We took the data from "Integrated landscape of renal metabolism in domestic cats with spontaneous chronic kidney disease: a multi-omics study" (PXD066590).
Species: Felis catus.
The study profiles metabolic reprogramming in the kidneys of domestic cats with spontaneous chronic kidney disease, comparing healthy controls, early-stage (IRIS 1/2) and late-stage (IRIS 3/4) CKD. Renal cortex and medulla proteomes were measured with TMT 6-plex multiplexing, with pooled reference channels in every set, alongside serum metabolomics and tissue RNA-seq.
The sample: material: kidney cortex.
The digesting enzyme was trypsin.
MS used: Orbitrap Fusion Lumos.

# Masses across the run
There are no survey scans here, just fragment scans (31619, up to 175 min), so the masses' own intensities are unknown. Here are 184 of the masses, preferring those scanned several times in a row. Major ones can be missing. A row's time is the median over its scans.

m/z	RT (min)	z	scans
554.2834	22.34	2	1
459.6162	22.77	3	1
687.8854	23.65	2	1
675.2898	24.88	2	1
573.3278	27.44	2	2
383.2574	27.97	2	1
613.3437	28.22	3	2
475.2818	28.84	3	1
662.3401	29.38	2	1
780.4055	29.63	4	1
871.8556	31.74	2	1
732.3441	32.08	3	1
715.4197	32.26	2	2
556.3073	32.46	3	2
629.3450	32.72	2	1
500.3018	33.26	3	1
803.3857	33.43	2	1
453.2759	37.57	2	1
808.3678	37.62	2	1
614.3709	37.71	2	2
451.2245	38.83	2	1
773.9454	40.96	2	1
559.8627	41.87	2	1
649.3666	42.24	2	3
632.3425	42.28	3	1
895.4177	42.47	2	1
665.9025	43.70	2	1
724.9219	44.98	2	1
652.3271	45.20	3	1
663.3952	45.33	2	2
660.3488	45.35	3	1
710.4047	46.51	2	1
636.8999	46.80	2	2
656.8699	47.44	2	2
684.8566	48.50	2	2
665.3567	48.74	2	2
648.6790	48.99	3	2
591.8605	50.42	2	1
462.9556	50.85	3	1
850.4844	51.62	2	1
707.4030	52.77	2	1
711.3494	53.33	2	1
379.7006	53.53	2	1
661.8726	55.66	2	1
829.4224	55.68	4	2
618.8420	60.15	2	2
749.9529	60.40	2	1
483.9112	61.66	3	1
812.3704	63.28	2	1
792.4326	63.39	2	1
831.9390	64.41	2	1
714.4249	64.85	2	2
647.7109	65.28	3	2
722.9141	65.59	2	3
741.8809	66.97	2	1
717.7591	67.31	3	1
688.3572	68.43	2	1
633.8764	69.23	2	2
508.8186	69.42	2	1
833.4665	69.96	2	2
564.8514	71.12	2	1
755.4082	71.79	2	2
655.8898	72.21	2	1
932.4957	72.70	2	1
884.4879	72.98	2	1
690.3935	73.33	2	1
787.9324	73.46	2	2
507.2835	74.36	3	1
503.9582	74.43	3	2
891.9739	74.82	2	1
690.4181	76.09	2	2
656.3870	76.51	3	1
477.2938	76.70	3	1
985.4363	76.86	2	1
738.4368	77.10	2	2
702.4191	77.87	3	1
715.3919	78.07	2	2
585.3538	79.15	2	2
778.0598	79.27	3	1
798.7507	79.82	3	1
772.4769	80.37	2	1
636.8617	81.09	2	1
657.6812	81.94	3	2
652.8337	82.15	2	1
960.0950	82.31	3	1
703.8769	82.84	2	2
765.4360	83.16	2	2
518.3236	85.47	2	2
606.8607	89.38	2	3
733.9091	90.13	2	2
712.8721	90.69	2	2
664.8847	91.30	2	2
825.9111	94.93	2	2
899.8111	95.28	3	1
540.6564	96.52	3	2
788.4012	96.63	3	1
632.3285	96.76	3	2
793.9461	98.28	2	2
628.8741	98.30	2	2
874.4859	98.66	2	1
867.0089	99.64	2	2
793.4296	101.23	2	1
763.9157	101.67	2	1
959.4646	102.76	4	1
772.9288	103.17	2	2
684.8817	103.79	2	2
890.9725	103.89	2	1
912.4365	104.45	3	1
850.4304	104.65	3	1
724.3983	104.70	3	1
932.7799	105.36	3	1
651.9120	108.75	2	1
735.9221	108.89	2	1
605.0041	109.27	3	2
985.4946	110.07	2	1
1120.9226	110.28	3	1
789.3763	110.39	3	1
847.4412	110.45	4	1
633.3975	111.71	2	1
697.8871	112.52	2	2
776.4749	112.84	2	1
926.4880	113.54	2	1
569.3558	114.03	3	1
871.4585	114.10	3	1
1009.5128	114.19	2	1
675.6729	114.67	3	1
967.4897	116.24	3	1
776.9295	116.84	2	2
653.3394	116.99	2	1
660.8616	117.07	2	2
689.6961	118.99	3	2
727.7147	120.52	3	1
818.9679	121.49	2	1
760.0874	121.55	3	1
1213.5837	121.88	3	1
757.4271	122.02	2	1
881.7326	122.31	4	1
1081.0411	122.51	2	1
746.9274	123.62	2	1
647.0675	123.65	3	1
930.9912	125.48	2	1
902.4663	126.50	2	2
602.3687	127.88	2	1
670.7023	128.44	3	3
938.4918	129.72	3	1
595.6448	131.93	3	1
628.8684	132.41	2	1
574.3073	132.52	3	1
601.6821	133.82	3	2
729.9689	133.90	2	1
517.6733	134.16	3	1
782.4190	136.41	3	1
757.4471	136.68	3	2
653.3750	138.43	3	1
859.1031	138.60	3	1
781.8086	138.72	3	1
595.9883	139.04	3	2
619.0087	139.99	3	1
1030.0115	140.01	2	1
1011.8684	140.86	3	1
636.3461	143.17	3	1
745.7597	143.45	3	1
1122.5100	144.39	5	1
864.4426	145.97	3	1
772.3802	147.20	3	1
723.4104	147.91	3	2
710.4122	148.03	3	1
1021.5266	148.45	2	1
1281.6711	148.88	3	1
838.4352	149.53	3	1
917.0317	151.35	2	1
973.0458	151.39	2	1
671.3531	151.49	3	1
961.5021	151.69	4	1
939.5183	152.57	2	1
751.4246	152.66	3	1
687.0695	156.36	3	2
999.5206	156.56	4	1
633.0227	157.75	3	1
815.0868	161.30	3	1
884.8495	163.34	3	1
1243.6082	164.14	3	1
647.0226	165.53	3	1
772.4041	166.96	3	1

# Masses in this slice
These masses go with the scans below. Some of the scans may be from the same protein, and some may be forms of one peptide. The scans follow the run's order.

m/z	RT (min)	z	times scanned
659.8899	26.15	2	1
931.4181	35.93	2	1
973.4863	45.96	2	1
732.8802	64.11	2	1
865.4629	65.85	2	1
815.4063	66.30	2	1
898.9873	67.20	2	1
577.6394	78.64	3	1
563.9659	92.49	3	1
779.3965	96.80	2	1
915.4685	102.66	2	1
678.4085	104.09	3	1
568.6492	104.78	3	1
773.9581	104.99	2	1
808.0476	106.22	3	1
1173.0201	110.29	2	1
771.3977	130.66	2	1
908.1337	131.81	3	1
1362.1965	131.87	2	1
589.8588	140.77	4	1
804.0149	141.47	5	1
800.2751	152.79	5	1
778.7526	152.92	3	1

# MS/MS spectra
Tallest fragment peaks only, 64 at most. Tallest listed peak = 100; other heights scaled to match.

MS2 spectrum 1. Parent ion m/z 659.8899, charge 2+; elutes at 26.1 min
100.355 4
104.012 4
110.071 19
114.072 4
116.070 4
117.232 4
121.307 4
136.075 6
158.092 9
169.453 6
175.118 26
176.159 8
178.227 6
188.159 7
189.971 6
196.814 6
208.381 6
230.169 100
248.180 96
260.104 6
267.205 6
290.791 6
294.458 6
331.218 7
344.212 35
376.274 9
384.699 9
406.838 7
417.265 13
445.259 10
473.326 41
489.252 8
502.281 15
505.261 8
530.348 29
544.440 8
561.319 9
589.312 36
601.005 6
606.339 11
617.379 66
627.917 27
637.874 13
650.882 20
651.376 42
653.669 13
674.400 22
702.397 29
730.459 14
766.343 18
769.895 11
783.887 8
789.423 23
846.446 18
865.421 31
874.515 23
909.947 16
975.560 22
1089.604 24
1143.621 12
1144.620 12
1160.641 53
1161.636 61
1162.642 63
Fragment ions: 376.274 -> y1 | 473.326 -> y2 | 530.348 -> y3 | 617.379 -> y4 | 730.459 -> y5 | 874.515 -> y7 | 975.560 -> y8 | 344.212 -> b1 | 445.259 -> b2 | 502.281 -> b3 | 589.312 -> b4 | 702.397 -> b5 | 789.423 -> b6 | 846.446 -> b7 | 417.265 -> a2 | 561.319 -> a4 | 674.400 -> a5 | 650.882 -> p-H2O++ | 651.376 -> p-NH3++ | 230.169 -> intact tag
Match: [TMT6plex]-NTGSISGPK[TMT6plex] - 0.99
Protein: Solute carrier family 12 member 1 (SLC12A1, A0ABI7XXG8)

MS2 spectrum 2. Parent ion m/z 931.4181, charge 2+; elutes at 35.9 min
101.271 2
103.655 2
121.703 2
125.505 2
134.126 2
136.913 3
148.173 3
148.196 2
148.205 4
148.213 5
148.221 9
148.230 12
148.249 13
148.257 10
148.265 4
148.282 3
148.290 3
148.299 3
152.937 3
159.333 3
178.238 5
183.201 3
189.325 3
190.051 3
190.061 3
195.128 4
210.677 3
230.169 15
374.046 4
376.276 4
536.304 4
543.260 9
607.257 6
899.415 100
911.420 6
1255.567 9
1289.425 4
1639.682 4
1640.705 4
Fragment ions: 376.276 -> y1 | 536.304 -> y2 | 911.420 -> y5 | 1255.567 -> y8 | 607.257 -> b3 | 543.260 -> b3-CH4SO | 899.415 -> p-CH4SO++ | 230.169 -> intact tag
Match: [TMT6plex]-M[Oxidation]DDGTWSC[Carbamidomethyl]QC[Carbamidomethyl]K[TMT6plex] - 0.90
Protein: Uromodulin (UMOD, A0ABI7Z939)

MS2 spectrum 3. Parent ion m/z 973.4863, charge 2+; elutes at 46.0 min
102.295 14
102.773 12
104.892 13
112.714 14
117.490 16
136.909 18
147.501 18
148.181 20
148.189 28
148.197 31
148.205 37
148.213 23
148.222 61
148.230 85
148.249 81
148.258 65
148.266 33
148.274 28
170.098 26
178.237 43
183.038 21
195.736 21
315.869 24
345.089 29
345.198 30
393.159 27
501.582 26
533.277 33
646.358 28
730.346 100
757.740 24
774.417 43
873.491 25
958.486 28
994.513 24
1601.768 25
Fragment ions: 730.346 -> y7 | 1601.768 -> y15 | 345.198 -> b1 | 533.277 -> b3 | 646.358 -> b4 | 774.417 -> b5 | 873.491 -> b6
Match: [TMT6plex]-DSTIQVVEN[Deamidated]GESPQGR - 0.70
Protein: Uromodulin (UMOD, A0ABI7Z939), if the peptide is right

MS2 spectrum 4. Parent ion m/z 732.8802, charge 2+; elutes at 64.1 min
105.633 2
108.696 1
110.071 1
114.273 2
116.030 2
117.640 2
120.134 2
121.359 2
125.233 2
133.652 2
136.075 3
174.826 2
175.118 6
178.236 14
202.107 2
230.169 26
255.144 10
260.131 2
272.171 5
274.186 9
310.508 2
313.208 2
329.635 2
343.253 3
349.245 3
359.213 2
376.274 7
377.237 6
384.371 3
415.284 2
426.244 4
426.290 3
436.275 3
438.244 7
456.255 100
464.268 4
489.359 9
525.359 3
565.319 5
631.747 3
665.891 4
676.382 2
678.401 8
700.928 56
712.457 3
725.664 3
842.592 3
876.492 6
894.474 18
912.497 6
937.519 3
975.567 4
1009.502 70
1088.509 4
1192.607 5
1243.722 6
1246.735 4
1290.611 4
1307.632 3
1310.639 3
Fragment ions: 175.118 -> y1 | 272.171 -> y2 | 456.255 -> y4 | 1088.509 -> y10 | 377.237 -> b1 | 464.268 -> b2 | 565.319 -> b3 | 678.401 -> b4 | 894.474 -> b6 | 1009.502 -> b7 | 255.144 -> y2-NH3 | 438.244 -> y4-H2O | 349.245 -> a1 | 436.275 -> a2 | 230.169 -> intact tag
Match: [TMT6plex]-FSTLTDDPSPR - 0.99
Protein: GTPase activating protein and VPS9 domains 1 (GAPVD1, A0ABI7ZY76)

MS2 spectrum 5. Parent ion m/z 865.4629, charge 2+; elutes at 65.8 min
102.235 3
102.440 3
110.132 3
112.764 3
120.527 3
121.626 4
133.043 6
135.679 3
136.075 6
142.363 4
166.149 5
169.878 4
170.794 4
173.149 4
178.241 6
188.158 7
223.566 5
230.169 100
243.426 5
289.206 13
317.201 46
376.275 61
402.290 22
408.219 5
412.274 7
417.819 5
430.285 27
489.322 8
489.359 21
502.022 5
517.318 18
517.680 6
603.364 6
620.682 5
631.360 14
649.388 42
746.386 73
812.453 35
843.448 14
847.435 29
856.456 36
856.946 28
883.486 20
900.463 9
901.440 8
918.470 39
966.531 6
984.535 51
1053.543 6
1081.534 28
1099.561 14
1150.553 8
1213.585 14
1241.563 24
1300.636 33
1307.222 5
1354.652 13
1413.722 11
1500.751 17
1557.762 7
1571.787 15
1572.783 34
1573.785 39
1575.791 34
Fragment ions: 376.275 -> y1 | 489.359 -> y2 | 649.388 -> y3 | 812.453 -> y4 | 883.486 -> y5 | 984.535 -> y6 | 1099.561 -> y7 | 1300.636 -> y9 | 1413.722 -> y10 | 317.201 -> b1 | 430.285 -> b2 | 517.318 -> b3 | 631.360 -> b4 | 746.386 -> b5 | 847.435 -> b6 | 918.470 -> b7 | 1081.534 -> b8 | 1241.563 -> b9 | 1354.652 -> b10 | 966.531 -> y6-H2O | 412.274 -> b2-H2O | 900.463 -> b7-H2O | 901.440 -> b7-NH3 | 289.206 -> a1 | 402.290 -> a2 | 489.322 -> a3 | 603.364 -> a4 | 1053.543 -> a8 | 856.456 -> p-H2O++ | 856.946 -> p-NH3++ | 133.043 -> imm C(cam) | 136.075 -> imm Y | 230.169 -> intact tag
Match: [TMT6plex]-SISNDTAYC[Carbamidomethyl]IK[TMT6plex] - 0.99
Protein: Endoribonuclease LACTB2 (LACTB2, A0ABI7W6Y1)

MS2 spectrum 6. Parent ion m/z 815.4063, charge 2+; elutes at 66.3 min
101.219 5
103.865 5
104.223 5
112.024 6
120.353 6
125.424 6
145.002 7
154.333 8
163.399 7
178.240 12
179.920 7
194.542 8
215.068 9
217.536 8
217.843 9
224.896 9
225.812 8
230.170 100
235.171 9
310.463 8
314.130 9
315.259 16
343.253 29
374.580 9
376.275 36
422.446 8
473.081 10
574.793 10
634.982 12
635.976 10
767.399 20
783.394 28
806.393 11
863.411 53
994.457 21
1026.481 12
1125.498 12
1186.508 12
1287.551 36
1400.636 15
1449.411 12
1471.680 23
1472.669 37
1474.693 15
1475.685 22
Fragment ions: 376.275 -> y1 | 767.399 -> y4 | 1026.481 -> y7 | 1186.508 -> y8 | 1287.551 -> y9 | 343.253 -> b1 | 863.411 -> b6 | 994.457 -> b7 | 1125.498 -> b8 | 315.259 -> a1 | 806.393 -> p-H2O++ | 230.170 -> intact tag
Match: [TMT6plex]-ITC[Carbamidomethyl]SGDMMEK[TMT6plex] - 0.99
Protein: Ig lambda variable (A0A291NH97)

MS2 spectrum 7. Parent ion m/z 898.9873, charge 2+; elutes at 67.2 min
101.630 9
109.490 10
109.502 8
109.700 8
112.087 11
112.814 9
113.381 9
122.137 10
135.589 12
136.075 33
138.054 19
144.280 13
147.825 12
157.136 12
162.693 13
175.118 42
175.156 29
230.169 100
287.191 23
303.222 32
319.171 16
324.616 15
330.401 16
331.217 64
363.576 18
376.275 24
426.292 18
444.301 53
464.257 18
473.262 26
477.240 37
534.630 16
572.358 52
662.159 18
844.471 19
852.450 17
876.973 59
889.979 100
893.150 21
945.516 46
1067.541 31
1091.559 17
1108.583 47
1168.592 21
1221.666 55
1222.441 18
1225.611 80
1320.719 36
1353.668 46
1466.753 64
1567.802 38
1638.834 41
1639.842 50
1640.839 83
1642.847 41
Fragment ions: 175.118 -> y1 | 319.171 -> y3 | 477.240 -> y5 | 852.450 -> y8 | 1067.541 -> y10 | 1168.592 -> y11 | 1225.611 -> y12 | 1353.668 -> y13 | 1466.753 -> y14 | 331.217 -> b1 | 444.301 -> b2 | 572.358 -> b3 | 844.471 -> b6 | 945.516 -> b7 | 1108.583 -> b8 | 1221.666 -> b9 | 1320.719 -> b10 | 426.292 -> b2-H2O | 1091.559 -> b8-NH3 | 303.222 -> a1 | 889.979 -> p-H2O++ | 112.087 -> imm R-NH3 | 136.075 -> imm Y | 230.169 -> intact tag
Match: [TMT6plex]-TLQGTNTYLVGTGSR - 0.99
Protein: Endoribonuclease LACTB2 (LACTB2, A0ABI7W6Y1)

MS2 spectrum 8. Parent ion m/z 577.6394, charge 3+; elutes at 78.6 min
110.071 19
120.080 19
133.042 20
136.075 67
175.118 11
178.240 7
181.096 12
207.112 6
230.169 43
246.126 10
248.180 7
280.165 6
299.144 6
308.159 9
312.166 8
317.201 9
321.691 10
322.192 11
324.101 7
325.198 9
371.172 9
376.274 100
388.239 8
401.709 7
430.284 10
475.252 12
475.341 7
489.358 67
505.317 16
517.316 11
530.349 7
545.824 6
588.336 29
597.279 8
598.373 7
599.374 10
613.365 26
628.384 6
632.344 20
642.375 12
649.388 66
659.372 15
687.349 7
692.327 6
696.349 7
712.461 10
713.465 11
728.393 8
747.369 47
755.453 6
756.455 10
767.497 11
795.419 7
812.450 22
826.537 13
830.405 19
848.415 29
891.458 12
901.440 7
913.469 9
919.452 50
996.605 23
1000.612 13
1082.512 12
Relative to scan 5, this peptide measures about 0.99 Da heavier. Shared peaks include that scan's b1, b2, b3, y1, y2, y3 and y4. Shifted by that mass: scan 5's b4 to 632.344, b5 to 747.369, b6 to 848.415, b7 to 919.452, b8 to 1082.512.
Fragment ions: 376.274 -> y1 | 489.358 -> y2 | 649.388 -> y3 | 325.198 -> y3++ | 812.450 -> y4 | 317.201 -> b1 | 430.284 -> b2 | 517.316 -> b3 | 632.344 -> b4 | 747.369 -> b5 | 848.415 -> b6 | 919.452 -> b7 | 1082.512 -> b8 | 795.419 -> y4-NH3 | 830.405 -> b6-H2O | 901.440 -> b7-H2O | 891.458 -> a7 | 324.101 -> int(YC[Carbamidomethyl]) | 133.042 -> imm C(cam) | 136.075 -> imm Y | 230.169 -> intact tag
Match: [TMT6plex]-SISN[Deamidated]DTAYC[Carbamidomethyl]IK[TMT6plex] - 0.99
Protein: Endoribonuclease LACTB2 (LACTB2, A0ABI7W6Y1)

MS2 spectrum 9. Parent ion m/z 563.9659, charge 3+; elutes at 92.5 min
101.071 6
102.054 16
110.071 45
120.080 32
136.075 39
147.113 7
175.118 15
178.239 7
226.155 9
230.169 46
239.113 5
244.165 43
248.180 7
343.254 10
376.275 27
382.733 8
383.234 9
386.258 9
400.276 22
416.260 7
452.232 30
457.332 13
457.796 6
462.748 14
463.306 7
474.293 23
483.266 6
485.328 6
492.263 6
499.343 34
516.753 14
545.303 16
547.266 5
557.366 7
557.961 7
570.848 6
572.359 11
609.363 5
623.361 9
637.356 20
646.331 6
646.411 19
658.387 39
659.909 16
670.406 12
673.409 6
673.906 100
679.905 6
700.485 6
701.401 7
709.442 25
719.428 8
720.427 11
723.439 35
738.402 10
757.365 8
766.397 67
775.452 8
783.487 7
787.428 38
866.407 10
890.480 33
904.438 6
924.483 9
Fragment ions: 175.118 -> y1 | 416.260 -> y3 | 545.303 -> y4 | 658.387 -> y5 | 787.428 -> y6 | 924.483 -> y7 | 462.748 -> y7++ | 343.254 -> b1 | 474.293 -> b2 | 637.356 -> b3 | 766.397 -> b4 | 452.232 -> b5++ | 516.753 -> b6++ | 609.363 -> a3 | 738.402 -> a4 | 557.961 -> p-H2O+++ | 101.071 -> imm Q | 102.054 -> imm E | 110.071 -> imm H | 136.075 -> imm Y | 230.169 -> intact tag
Match: [TMT6plex]-LMYEHELEQLR - 0.99
Protein: Kinesin family member 13B (KIF13B, A0ABI7YWQ4)

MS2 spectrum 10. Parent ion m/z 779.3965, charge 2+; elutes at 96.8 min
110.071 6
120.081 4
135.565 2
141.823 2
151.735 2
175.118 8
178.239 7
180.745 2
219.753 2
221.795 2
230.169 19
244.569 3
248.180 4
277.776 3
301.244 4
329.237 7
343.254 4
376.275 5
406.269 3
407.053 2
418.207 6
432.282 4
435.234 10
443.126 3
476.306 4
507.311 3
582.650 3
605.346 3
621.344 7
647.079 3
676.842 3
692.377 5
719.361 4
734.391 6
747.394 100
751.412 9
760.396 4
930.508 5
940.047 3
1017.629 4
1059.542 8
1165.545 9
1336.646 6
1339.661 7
Fragment ions: 175.118 -> y1 | 435.234 -> y3 | 329.237 -> b1 | 476.306 -> b2 | 605.346 -> b3 | 734.391 -> b4 | 418.207 -> y3-NH3 | 760.396 -> y6-CH4SO | 1165.545 -> y9-CH4SO | 930.508 -> b6-CH4SO | 301.244 -> a1 | 747.394 -> p-CH4SO++ | 120.081 -> imm F | 230.169 -> intact tag
Match: [TMT6plex]-VFEEM[Oxidation]IEPYR - 0.99
Protein: Solute carrier family 12 member 1 (SLC12A1, A0ABI7XXG8)

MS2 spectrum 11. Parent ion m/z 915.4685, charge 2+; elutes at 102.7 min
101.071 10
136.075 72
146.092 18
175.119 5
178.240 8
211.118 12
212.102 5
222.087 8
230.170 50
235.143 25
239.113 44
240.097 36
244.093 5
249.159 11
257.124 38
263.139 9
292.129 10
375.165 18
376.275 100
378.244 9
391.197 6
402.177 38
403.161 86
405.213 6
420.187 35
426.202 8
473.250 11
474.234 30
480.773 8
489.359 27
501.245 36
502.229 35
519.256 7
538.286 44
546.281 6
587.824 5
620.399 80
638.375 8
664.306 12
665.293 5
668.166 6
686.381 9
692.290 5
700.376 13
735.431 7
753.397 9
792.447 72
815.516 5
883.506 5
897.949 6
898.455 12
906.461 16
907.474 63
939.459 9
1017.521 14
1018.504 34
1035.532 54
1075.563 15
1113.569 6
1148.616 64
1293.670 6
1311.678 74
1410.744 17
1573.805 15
Fragment ions: 376.275 -> y1 | 489.359 -> y2 | 620.399 -> y3 | 735.431 -> y4 | 792.447 -> y5 | 907.474 -> y6 | 1035.532 -> y7 | 1148.616 -> y8 | 1311.678 -> y9 | 1410.744 -> y10 | 1573.805 -> y11 | 257.124 -> b2 | 420.187 -> b3 | 519.256 -> b4 | 1017.521 -> y7-H2O | 1018.504 -> y7-NH3 | 1293.670 -> y9-H2O | 239.113 -> b2-H2O | 240.097 -> b2-NH3 | 402.177 -> b3-H2O | 403.161 -> b3-NH3 | 501.245 -> b4-H2O | 502.229 -> b4-NH3 | 664.306 -> b5-H2O | 665.293 -> b5-NH3 | 101.071 -> a1 | 906.461 -> p-H2O++ | 235.143 -> int(YV-CO) | 244.093 -> int(QD) | 263.139 -> int(YV) | 292.129 -> int(QY) | 391.197 -> int(QYV) | 405.213 -> int(YLQ) | 426.202 -> int(YVY) | 136.075 -> imm Y | 230.170 -> intact tag
Match: QQYVYLQDGDMIK[TMT6plex] - 0.99
Protein: Endoribonuclease LACTB2 (LACTB2, A0ABI7W6Y1)

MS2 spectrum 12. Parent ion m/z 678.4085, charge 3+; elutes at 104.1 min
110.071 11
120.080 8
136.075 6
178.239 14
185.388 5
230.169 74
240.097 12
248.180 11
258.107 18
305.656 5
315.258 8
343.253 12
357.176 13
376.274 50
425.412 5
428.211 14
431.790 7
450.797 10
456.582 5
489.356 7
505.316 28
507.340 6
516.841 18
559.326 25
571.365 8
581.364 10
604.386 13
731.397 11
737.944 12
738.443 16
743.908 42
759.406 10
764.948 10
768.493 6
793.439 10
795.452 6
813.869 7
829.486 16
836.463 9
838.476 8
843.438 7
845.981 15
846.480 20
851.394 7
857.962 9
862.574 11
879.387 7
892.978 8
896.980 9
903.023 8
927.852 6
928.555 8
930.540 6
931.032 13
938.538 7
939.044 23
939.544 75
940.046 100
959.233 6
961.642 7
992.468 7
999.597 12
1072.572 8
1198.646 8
Fragment ions: 376.274 -> y1 | 505.316 -> y2 | 862.574 -> y3 | 431.790 -> y3++ | 961.642 -> y4 | 516.841 -> y5++ | 581.364 -> y6++ | 737.944 -> y9++ | 795.452 -> y10++ | 845.981 -> y11++ | 343.253 -> b1 | 559.326 -> b3 | 759.406 -> b5 | 1072.572 -> b8 | 764.948 -> b10++ | 315.258 -> a1 | 230.169 -> intact tag | 738.443 -> y9++ iso1 | 846.480 -> y11++ iso1
Match: [TMT6plex]-ITDAELEAVK[TMT6plex]EK[TMT6plex] - 0.99
Protein: Solute carrier family 12 member 1 (SLC12A1, A0ABI7XXG8)

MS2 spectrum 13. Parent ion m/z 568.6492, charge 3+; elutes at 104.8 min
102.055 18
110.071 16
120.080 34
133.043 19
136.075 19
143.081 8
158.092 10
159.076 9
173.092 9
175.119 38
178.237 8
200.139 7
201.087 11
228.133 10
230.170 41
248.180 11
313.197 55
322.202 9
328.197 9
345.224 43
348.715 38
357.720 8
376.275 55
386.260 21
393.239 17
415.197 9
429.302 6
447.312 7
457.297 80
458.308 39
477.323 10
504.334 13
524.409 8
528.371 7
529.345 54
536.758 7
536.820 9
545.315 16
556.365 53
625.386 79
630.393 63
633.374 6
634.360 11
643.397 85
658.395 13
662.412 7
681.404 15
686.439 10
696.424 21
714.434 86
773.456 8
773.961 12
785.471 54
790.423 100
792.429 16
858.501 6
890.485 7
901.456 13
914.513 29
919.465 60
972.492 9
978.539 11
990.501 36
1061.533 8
Fragment ions: 175.119 -> y1 | 345.224 -> y3 | 458.308 -> y4 | 529.345 -> y5 | 630.393 -> y6 | 790.423 -> y7 | 919.465 -> y8 | 990.501 -> y9 | 1061.533 -> y10 | 386.260 -> b2 | 457.297 -> b3 | 556.365 -> b4 | 643.397 -> b5 | 714.434 -> b6 | 785.471 -> b7 | 914.513 -> b8 | 158.092 -> y1-NH3 | 328.197 -> y3-NH3 | 901.456 -> y8-H2O | 972.492 -> y9-H2O | 625.386 -> b5-H2O | 696.424 -> b6-H2O | 429.302 -> a3 | 528.371 -> a4 | 686.439 -> a6 | 143.081 -> int(AA) | 159.076 -> int(SA) | 173.092 -> int(TA) | 201.087 -> int(AE) | 102.055 -> imm E | 133.043 -> imm C(cam) | 230.170 -> intact tag
Match: [TMT6plex]-GVAVSAAEC[Carbamidomethyl]TALGLR - 0.99
Protein: MOSC domain-containing protein (MTARC2, A0ABI7W3A5)

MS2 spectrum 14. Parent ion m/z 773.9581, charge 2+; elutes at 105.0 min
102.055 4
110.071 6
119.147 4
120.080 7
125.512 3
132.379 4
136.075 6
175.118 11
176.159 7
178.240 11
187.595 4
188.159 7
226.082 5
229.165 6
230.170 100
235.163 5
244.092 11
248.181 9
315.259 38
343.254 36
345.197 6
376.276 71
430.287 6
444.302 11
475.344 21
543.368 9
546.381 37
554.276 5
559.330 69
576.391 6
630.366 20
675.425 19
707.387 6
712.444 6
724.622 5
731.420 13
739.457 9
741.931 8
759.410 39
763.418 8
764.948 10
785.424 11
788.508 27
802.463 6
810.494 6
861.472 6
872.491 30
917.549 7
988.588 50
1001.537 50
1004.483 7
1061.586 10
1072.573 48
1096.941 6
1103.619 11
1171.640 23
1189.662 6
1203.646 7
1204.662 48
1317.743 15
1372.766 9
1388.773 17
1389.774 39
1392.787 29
Relative to scan 12, the neutral mass is about 486.30 Da lighter. Shared peaks include that scan's b1, b3, b5, b8 and y1. Moved by the same mass: that scan's y4 to 475.344 (y2 here).
Fragment ions: 376.276 -> y1 | 475.344 -> y2 | 546.381 -> y3 | 675.425 -> y4 | 788.508 -> y5 | 917.549 -> y6 | 988.588 -> y7 | 1103.619 -> y8 | 1204.662 -> y9 | 343.254 -> b1 | 444.302 -> b2 | 559.330 -> b3 | 630.366 -> b4 | 759.410 -> b5 | 872.491 -> b6 | 1001.537 -> b7 | 1072.573 -> b8 | 1171.640 -> b9 | 315.259 -> a1 | 764.948 -> p-H2O++ | 102.055 -> imm E | 230.170 -> intact tag
Match: [TMT6plex]-ITDAELEAVK[TMT6plex] - 0.99
Protein: Solute carrier family 12 member 1 (SLC12A1, A0ABI7XXG8)

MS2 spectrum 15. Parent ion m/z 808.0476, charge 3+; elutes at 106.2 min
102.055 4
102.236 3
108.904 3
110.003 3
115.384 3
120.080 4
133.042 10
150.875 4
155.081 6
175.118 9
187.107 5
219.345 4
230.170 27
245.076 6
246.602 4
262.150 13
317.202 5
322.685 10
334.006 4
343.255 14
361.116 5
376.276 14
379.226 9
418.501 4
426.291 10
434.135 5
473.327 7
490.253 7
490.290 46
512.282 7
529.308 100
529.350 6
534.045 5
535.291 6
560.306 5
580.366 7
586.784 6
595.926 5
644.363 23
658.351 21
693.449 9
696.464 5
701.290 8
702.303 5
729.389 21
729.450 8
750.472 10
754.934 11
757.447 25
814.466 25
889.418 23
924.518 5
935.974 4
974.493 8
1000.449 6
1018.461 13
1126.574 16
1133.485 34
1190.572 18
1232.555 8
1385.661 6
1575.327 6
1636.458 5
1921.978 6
Fragment ions: 175.118 -> y1 | 262.150 -> y2 | 529.308 -> y5 | 658.351 -> y6 | 729.389 -> y7 | 889.418 -> y8 | 1018.461 -> y9 | 1133.485 -> y10 | 1232.555 -> y11 | 343.255 -> b1 | 490.290 -> b2 | 644.363 -> b4 | 757.447 -> b5 | 814.466 -> b6 | 974.493 -> b7 | 1190.572 -> b9 | 512.282 -> y5-NH3 | 1000.449 -> y9-H2O | 426.291 -> b2-CH4SO | 580.366 -> b4-CH4SO | 693.449 -> b5-CH4SO | 750.472 -> b6-CH4SO | 1126.574 -> b9-CH4SO | 729.450 -> a5 | 155.081 -> int(PG) | 245.076 -> int(DE) | 361.116 -> int(EC[Carbamidomethyl]A) | 434.135 -> int(GC[Carbamidomethyl]TD) | 102.055 -> imm E | 133.042 -> imm C(cam) | 230.170 -> intact tag
Match: [TMT6plex]-LM[Oxidation]PGLGC[Carbamidomethyl]TDVDEC[Carbamidomethyl]AEPGLSR - 0.99
Protein: Uromodulin (UMOD, A0ABI7Z939)

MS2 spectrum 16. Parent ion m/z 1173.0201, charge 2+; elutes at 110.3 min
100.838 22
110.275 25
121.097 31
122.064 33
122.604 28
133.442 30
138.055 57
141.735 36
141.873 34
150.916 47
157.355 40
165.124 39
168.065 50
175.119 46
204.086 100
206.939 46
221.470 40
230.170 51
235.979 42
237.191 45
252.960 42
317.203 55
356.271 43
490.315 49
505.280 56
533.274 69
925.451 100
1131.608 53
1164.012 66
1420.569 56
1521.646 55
Fragment ions: 175.119 -> y1 | 925.451 -> y8 | 1521.646 -> y13 | 317.203 -> b1 | 533.274 -> b3 | 1420.569 -> b11 | 505.280 -> a3 | 1164.012 -> p-H2O++ | 230.170 -> intact tag
Match: [TMT6plex]-SSEYGAGYTC[Carbamidomethyl]DSGLSGWYR - 0.90
Protein: Uromodulin (UMOD, A0ABI7Z939)

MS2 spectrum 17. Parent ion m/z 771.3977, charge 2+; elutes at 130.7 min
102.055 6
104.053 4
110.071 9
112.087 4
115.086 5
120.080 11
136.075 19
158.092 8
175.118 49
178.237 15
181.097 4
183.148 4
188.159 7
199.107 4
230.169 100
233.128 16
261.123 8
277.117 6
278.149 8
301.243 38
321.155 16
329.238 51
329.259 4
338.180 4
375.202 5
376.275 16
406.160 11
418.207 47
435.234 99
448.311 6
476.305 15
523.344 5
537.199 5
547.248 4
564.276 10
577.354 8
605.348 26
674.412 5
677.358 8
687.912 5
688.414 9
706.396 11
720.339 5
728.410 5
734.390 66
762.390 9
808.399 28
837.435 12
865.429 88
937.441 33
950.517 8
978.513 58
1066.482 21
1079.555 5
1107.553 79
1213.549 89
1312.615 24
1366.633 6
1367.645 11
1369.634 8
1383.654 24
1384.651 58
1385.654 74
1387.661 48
Compared with scan 10, the neutral mass is about 16.00 Da lighter. Shared peaks include scan 10's b1, b2, b3, b4, y1 and y3.
Fragment ions: 175.118 -> y1 | 338.180 -> y2 | 435.234 -> y3 | 564.276 -> y4 | 677.358 -> y5 | 808.399 -> y6 | 937.441 -> y7 | 1066.482 -> y8 | 1213.549 -> y9 | 329.238 -> b1 | 476.305 -> b2 | 605.348 -> b3 | 734.390 -> b4 | 865.429 -> b5 | 978.513 -> b6 | 1107.553 -> b7 | 158.092 -> y1-NH3 | 321.155 -> y2-NH3 | 418.207 -> y3-NH3 | 547.248 -> y4-NH3 | 301.243 -> a1 | 448.311 -> a2 | 577.354 -> a3 | 706.396 -> a4 | 837.435 -> a5 | 950.517 -> a6 | 1079.555 -> a7 | 762.390 -> p-H2O++ | 233.128 -> int(PY-CO) | 261.123 -> int(PY) | 277.117 -> int(FE) | 406.160 -> int(FEE) | 537.199 -> int(FEEM) | 102.055 -> imm E | 104.053 -> imm M | 112.087 -> imm R-NH3 | 120.080 -> imm F | 136.075 -> imm Y | 230.169 -> intact tag
Match: [TMT6plex]-VFEEMIEPYR - 0.99
Protein: Solute carrier family 12 member 1 (SLC12A1, A0ABI7XXG8)

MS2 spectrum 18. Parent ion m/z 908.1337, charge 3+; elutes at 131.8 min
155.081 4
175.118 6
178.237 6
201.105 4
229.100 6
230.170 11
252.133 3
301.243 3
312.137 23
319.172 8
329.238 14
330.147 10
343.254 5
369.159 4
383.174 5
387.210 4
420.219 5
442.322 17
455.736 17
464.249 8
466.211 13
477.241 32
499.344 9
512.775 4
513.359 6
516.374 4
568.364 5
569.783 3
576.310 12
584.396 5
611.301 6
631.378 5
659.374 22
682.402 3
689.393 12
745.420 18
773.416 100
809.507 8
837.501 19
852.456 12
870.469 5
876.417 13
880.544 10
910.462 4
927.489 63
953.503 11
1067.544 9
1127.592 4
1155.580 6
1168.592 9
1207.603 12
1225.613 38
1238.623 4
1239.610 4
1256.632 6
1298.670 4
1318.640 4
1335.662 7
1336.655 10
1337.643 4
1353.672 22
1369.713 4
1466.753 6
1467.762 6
Relative to scan 7, this peptide measures about 925.42 Da heavier. Recurring here: scan 7's y3, y5, y8, y10, y11, y12, y13 and y14. Shifted by that mass: scan 7's b1 to 1256.632 (b10 here), b2 to 1369.713 (b11 here).
Fragment ions: 175.118 -> y1 | 319.172 -> y3 | 420.219 -> y4 | 477.241 -> y5 | 576.310 -> y6 | 689.393 -> y7 | 852.456 -> y8 | 953.503 -> y9 | 1067.544 -> y10 | 1168.592 -> y11 | 1225.613 -> y12 | 1353.672 -> y13 | 1466.753 -> y14 | 329.238 -> b1 | 442.322 -> b2 | 499.344 -> b3 | 659.374 -> b4 | 773.416 -> b5 | 870.469 -> b6 | 927.489 -> b7 | 1155.580 -> b9 | 1256.632 -> b10 | 1369.713 -> b11 | 1207.603 -> y12-H2O | 1335.662 -> y13-H2O | 1336.655 -> y13-NH3 | 910.462 -> b7-NH3 | 1238.623 -> b10-H2O | 1239.610 -> b10-NH3 | 301.243 -> a1 | 631.378 -> a4 | 745.420 -> a5 | 1127.592 -> a9 | 155.081 -> int(PG) | 201.105 -> int(PM-CO) | 229.100 -> int(PM) | 252.133 -> int(PGP) | 312.137 -> int(PMT-H2O) | 330.147 -> int(PMT) | 383.174 -> int(PGPM) | 230.170 -> intact tag | 1467.762 -> y14 iso1
Match: [TMT6plex]-VLGC[Carbamidomethyl]NPGPMTLQGTNTYLVGTGSR - 0.99
Protein: Endoribonuclease LACTB2 (LACTB2, A0ABI7W6Y1)

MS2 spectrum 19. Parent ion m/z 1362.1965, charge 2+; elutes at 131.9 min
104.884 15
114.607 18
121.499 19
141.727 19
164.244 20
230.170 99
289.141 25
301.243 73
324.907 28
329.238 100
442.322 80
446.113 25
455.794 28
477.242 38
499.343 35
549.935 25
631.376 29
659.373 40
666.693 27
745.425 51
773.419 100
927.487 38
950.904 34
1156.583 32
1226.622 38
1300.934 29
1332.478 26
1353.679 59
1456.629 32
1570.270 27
Fragment ions: 477.242 -> y5 | 1353.679 -> y13 | 329.238 -> b1 | 442.322 -> b2 | 499.343 -> b3 | 659.373 -> b4 | 773.419 -> b5 | 927.487 -> b7 | 301.243 -> a1 | 631.376 -> a4 | 745.425 -> a5 | 230.170 -> intact tag
Match: [TMT6plex]-VLGC[Carbamidomethyl]NPGPMTLQGTNTYLVGTGSR via the M+1 peak - 0.90
Protein: Endoribonuclease LACTB2 (LACTB2, A0ABI7W6Y1)

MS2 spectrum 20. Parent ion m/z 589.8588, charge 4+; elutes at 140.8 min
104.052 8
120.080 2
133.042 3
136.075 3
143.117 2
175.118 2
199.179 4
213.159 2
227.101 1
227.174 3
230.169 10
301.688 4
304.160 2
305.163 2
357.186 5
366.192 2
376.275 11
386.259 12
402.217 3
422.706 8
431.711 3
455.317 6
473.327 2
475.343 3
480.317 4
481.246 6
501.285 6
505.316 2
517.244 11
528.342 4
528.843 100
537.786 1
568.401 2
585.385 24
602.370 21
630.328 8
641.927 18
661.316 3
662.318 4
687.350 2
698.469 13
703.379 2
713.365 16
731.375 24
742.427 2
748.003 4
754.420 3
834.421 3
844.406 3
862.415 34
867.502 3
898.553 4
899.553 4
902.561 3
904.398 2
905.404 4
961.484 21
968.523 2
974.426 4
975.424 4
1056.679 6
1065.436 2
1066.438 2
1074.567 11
Fragment ions: 376.275 -> y1 | 505.316 -> y2 | 602.370 -> y3 | 301.688 -> y3++ | 480.317 -> y4++ | 1056.679 -> y5 | 528.843 -> y5++ | 585.385 -> y6++ | 641.927 -> y7++ | 698.469 -> y8++ | 748.003 -> y9++ | 402.217 -> b2 | 517.244 -> b3 | 630.328 -> b4 | 731.375 -> b5 | 862.415 -> b6 | 961.484 -> b7 | 1074.567 -> b8 | 713.365 -> b5-H2O | 844.406 -> b6-H2O | 703.379 -> a5 | 834.421 -> a6 | 199.179 -> int(LI-CO) | 213.159 -> int(VL) | 227.101 -> int(PE) | 227.174 -> int(LI) | 455.317 -> int(PK[TMT6plex]) | 568.401 -> int(LPK[TMT6plex]) | 104.052 -> imm M | 230.169 -> intact tag
Match: [TMT6plex]-GDDITMVLILPK[TMT6plex]PEK[TMT6plex] - 0.99
Protein: Serpin family C member 1 (SERPINC1, A0ABI7WBH0)

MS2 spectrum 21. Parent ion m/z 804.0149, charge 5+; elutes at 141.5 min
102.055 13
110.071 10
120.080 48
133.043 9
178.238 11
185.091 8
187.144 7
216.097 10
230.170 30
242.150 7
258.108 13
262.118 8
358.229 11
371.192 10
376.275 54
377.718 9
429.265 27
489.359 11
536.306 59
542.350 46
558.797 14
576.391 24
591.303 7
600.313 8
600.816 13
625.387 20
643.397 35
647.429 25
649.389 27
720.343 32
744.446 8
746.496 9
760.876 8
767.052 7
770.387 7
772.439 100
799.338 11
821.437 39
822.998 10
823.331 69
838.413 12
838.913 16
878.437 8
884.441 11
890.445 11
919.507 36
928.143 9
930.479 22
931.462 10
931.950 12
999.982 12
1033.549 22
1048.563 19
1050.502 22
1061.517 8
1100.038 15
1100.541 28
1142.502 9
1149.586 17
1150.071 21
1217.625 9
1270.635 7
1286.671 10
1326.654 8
Fragment ions: 376.275 -> y1 | 536.306 -> y2 | 649.389 -> y3 | 821.437 -> y5 | 1048.563 -> y8 | 1286.671 -> y10 | 838.413 -> y13++ | 999.982 -> y15++ | 1050.502 -> y16++ | 1100.038 -> y17++ | 1270.635 -> y20++ | 358.229 -> b1 | 429.265 -> b2 | 542.350 -> b3 | 643.397 -> b4 | 772.439 -> b5 | 919.507 -> b6 | 1033.549 -> b7 | 760.876 -> y12-H2O++ | 625.387 -> b4-H2O | 1217.625 -> b9-H2O | 744.446 -> a5 | 216.097 -> int(NT) | 242.150 -> int(IQ) | 258.108 -> int(QE) | 262.118 -> int(FN) | 371.192 -> int(IQE) | 102.055 -> imm E | 110.071 -> imm H | 120.080 -> imm F | 133.043 -> imm C(cam) | 230.170 -> intact tag | 838.913 -> y13++ iso1 | 1100.541 -> y17++ iso1
Match: [TMT6plex]-QALTEFNTTIQEIVVTHWHHDHTGGIGDIC[Carbamidomethyl]K[TMT6plex] - 0.99
Protein: Endoribonuclease LACTB2 (LACTB2, A0ABI7W6Y1)

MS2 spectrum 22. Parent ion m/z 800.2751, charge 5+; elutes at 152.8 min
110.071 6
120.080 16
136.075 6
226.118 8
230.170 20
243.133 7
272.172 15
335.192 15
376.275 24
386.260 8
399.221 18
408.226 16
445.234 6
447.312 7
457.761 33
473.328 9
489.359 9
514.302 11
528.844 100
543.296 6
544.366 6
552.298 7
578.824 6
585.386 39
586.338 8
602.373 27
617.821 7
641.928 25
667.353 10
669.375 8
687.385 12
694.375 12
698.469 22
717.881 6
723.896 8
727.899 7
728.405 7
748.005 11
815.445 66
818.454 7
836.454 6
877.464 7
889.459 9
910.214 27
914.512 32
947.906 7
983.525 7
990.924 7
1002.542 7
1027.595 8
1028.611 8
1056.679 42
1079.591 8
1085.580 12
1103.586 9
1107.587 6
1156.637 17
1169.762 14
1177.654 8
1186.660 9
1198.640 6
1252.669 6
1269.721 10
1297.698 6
Relative to scan 20, the neutral mass is about 1640.93 Da heavier. Shared peaks include scan 20's y1, y3, y5, y5++, y6++, y7++, y8++ and y9++.
Fragment ions: 376.275 -> y1 | 602.373 -> y3 | 1056.679 -> y5 | 528.844 -> y5++ | 1169.762 -> y6 | 585.386 -> y6++ | 641.928 -> y7++ | 698.469 -> y8++ | 748.005 -> y9++ | 910.214 -> y18+++ | 947.906 -> y19+++ | 990.924 -> y20+++ | 1028.611 -> y21+++ | 586.338 -> b4 | 687.385 -> b5 | 815.445 -> b6 | 914.512 -> b7 | 1027.595 -> b8 | 1156.637 -> b9 | 1269.721 -> b10 | 1079.591 -> b16++ | 1186.660 -> b18++ | 669.375 -> b5-H2O | 1177.654 -> b18-H2O++ | 243.133 -> int(LE) | 889.459 -> int(PFK[TMT6plex]GDD) | 120.080 -> imm F | 230.170 -> intact tag
Match: [TMT6plex]-VAEGTQVLELPFK[TMT6plex]GDDITMVLILPK[TMT6plex]PEK[TMT6plex] - 0.99
Protein: Serpin family C member 1 (SERPINC1, A0ABI7WBH0)

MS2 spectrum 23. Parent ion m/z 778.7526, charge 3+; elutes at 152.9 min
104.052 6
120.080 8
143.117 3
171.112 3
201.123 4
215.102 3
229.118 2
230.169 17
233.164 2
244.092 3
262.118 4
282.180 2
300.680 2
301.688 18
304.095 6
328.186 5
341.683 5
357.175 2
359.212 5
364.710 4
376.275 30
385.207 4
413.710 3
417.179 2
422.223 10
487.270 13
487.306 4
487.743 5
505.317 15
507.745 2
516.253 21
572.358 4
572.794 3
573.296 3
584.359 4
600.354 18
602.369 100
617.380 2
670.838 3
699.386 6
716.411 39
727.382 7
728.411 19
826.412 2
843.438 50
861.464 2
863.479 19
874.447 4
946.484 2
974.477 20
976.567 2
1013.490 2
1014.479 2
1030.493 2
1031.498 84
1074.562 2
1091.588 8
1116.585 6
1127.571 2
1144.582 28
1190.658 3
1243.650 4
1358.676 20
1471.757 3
Fragment ions: 376.275 -> y1 | 505.317 -> y2 | 602.369 -> y3 | 301.688 -> y3++ | 716.411 -> y4 | 863.479 -> y5 | 976.567 -> y6 | 1091.588 -> y7 | 1190.658 -> y8 | 359.212 -> b1 | 487.270 -> b2 | 600.354 -> b3 | 728.411 -> b4 | 843.438 -> b5 | 974.477 -> b6 | 1031.498 -> b7 | 1144.582 -> b8 | 1243.650 -> b9 | 1358.676 -> b10 | 1471.757 -> b11 | 487.306 -> y2-H2O | 584.359 -> y3-H2O | 699.386 -> y4-NH3 | 1074.562 -> y7-NH3 | 826.412 -> b5-NH3 | 1013.490 -> b7-H2O | 1014.479 -> b7-NH3 | 572.358 -> a3 | 946.484 -> a6 | 1116.585 -> a8 | 143.117 -> int(GL-CO) | 171.112 -> int(GL) | 201.123 -> int(DL-CO) | 215.102 -> int(VD) | 229.118 -> int(DL) | 244.092 -> int(QD) | 262.118 -> int(FN) | 304.095 -> int(DMG) | 328.186 -> int(LVD) | 357.175 -> int(LQD) | 385.207 -> int(GLVD) | 417.179 -> int(DMGL) | 104.052 -> imm M | 120.080 -> imm F | 230.169 -> intact tag
Match: [TMT6plex]-EQLQDMGLVDLFNPEK[TMT6plex] - 0.99
Protein: Serpin family C member 1 (SERPINC1, A0ABI7WBH0)

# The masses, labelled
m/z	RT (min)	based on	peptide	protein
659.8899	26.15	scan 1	[TMT6plex]-NTGSISGPK[TMT6plex]	SLC12A1
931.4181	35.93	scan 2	[TMT6plex]-M[Oxidation]DDGTWSC[Carbamidomethyl]QC[Carbamidomethyl]K[TMT6plex]	UMOD
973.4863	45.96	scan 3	[TMT6plex]-DSTIQVVEN[Deamidated]GESPQGR (uncertain)	UMOD, if the peptide is right
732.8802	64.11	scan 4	[TMT6plex]-FSTLTDDPSPR	GAPVD1
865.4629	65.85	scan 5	[TMT6plex]-SISNDTAYC[Carbamidomethyl]IK[TMT6plex]	LACTB2
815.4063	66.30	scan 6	[TMT6plex]-ITC[Carbamidomethyl]SGDMMEK[TMT6plex]	Ig lambda variable (A0A291NH97)
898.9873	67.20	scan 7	[TMT6plex]-TLQGTNTYLVGTGSR	LACTB2
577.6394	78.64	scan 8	[TMT6plex]-SISN[Deamidated]DTAYC[Carbamidomethyl]IK[TMT6plex]	LACTB2
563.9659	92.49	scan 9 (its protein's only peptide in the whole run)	[TMT6plex]-LMYEHELEQLR	KIF13B (rests on one peptide)
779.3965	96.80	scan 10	[TMT6plex]-VFEEM[Oxidation]IEPYR	SLC12A1
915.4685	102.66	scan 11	QQYVYLQDGDMIK[TMT6plex]	LACTB2
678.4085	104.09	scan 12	[TMT6plex]-ITDAELEAVK[TMT6plex]EK[TMT6plex]	SLC12A1
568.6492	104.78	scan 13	[TMT6plex]-GVAVSAAEC[Carbamidomethyl]TALGLR	MTARC2
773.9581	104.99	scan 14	[TMT6plex]-ITDAELEAVK[TMT6plex]	SLC12A1
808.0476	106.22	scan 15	[TMT6plex]-LM[Oxidation]PGLGC[Carbamidomethyl]TDVDEC[Carbamidomethyl]AEPGLSR	UMOD
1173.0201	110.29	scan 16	[TMT6plex]-SSEYGAGYTC[Carbamidomethyl]DSGLSGWYR	UMOD
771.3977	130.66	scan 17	[TMT6plex]-VFEEMIEPYR	SLC12A1
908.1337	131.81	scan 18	[TMT6plex]-VLGC[Carbamidomethyl]NPGPMTLQGTNTYLVGTGSR	LACTB2
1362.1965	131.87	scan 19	[TMT6plex]-VLGC[Carbamidomethyl]NPGPMTLQGTNTYLVGTGSR via the M+1 peak	LACTB2
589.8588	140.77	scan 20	[TMT6plex]-GDDITMVLILPK[TMT6plex]PEK[TMT6plex]	SERPINC1
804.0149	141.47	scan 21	[TMT6plex]-QALTEFNTTIQEIVVTHWHHDHTGGIGDIC[Carbamidomethyl]K[TMT6plex]	LACTB2
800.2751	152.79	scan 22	[TMT6plex]-VAEGTQVLELPFK[TMT6plex]GDDITMVLILPK[TMT6plex]PEK[TMT6plex]	SERPINC1
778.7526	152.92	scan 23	[TMT6plex]-EQLQDMGLVDLFNPEK[TMT6plex]	SERPINC1

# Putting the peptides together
- Scans 1, 10, 12, 14 and 17: 4 peptides of Solute carrier family 12 member 1 (SLC12A1, A0ABI7XXG8). These scans cover residues 117-125, 1023-1032 and 1054-1065 of its 1132 residues.
- Scans 2, 15 and 16: 3 peptides of Uromodulin (UMOD, A0ABI7Z939). These scans cover residues 102-121, 188-206 and 309-319 of its 642 residues. Scan 3 may belong here too.
- Scans 5, 7, 8, 11, 18, 19 and 21: 5 peptides of Endoribonuclease LACTB2 (LACTB2, A0ABI7W6Y1). These scans cover residues 18-41, 61-102 and 119-131 of its 288 residues.
- Scans 20, 22 and 23: 3 peptides of Serpin family C member 1 (SERPINC1, A0ABI7WBH0). These scans cover residues 295-322 and 365-380 of its 449 residues.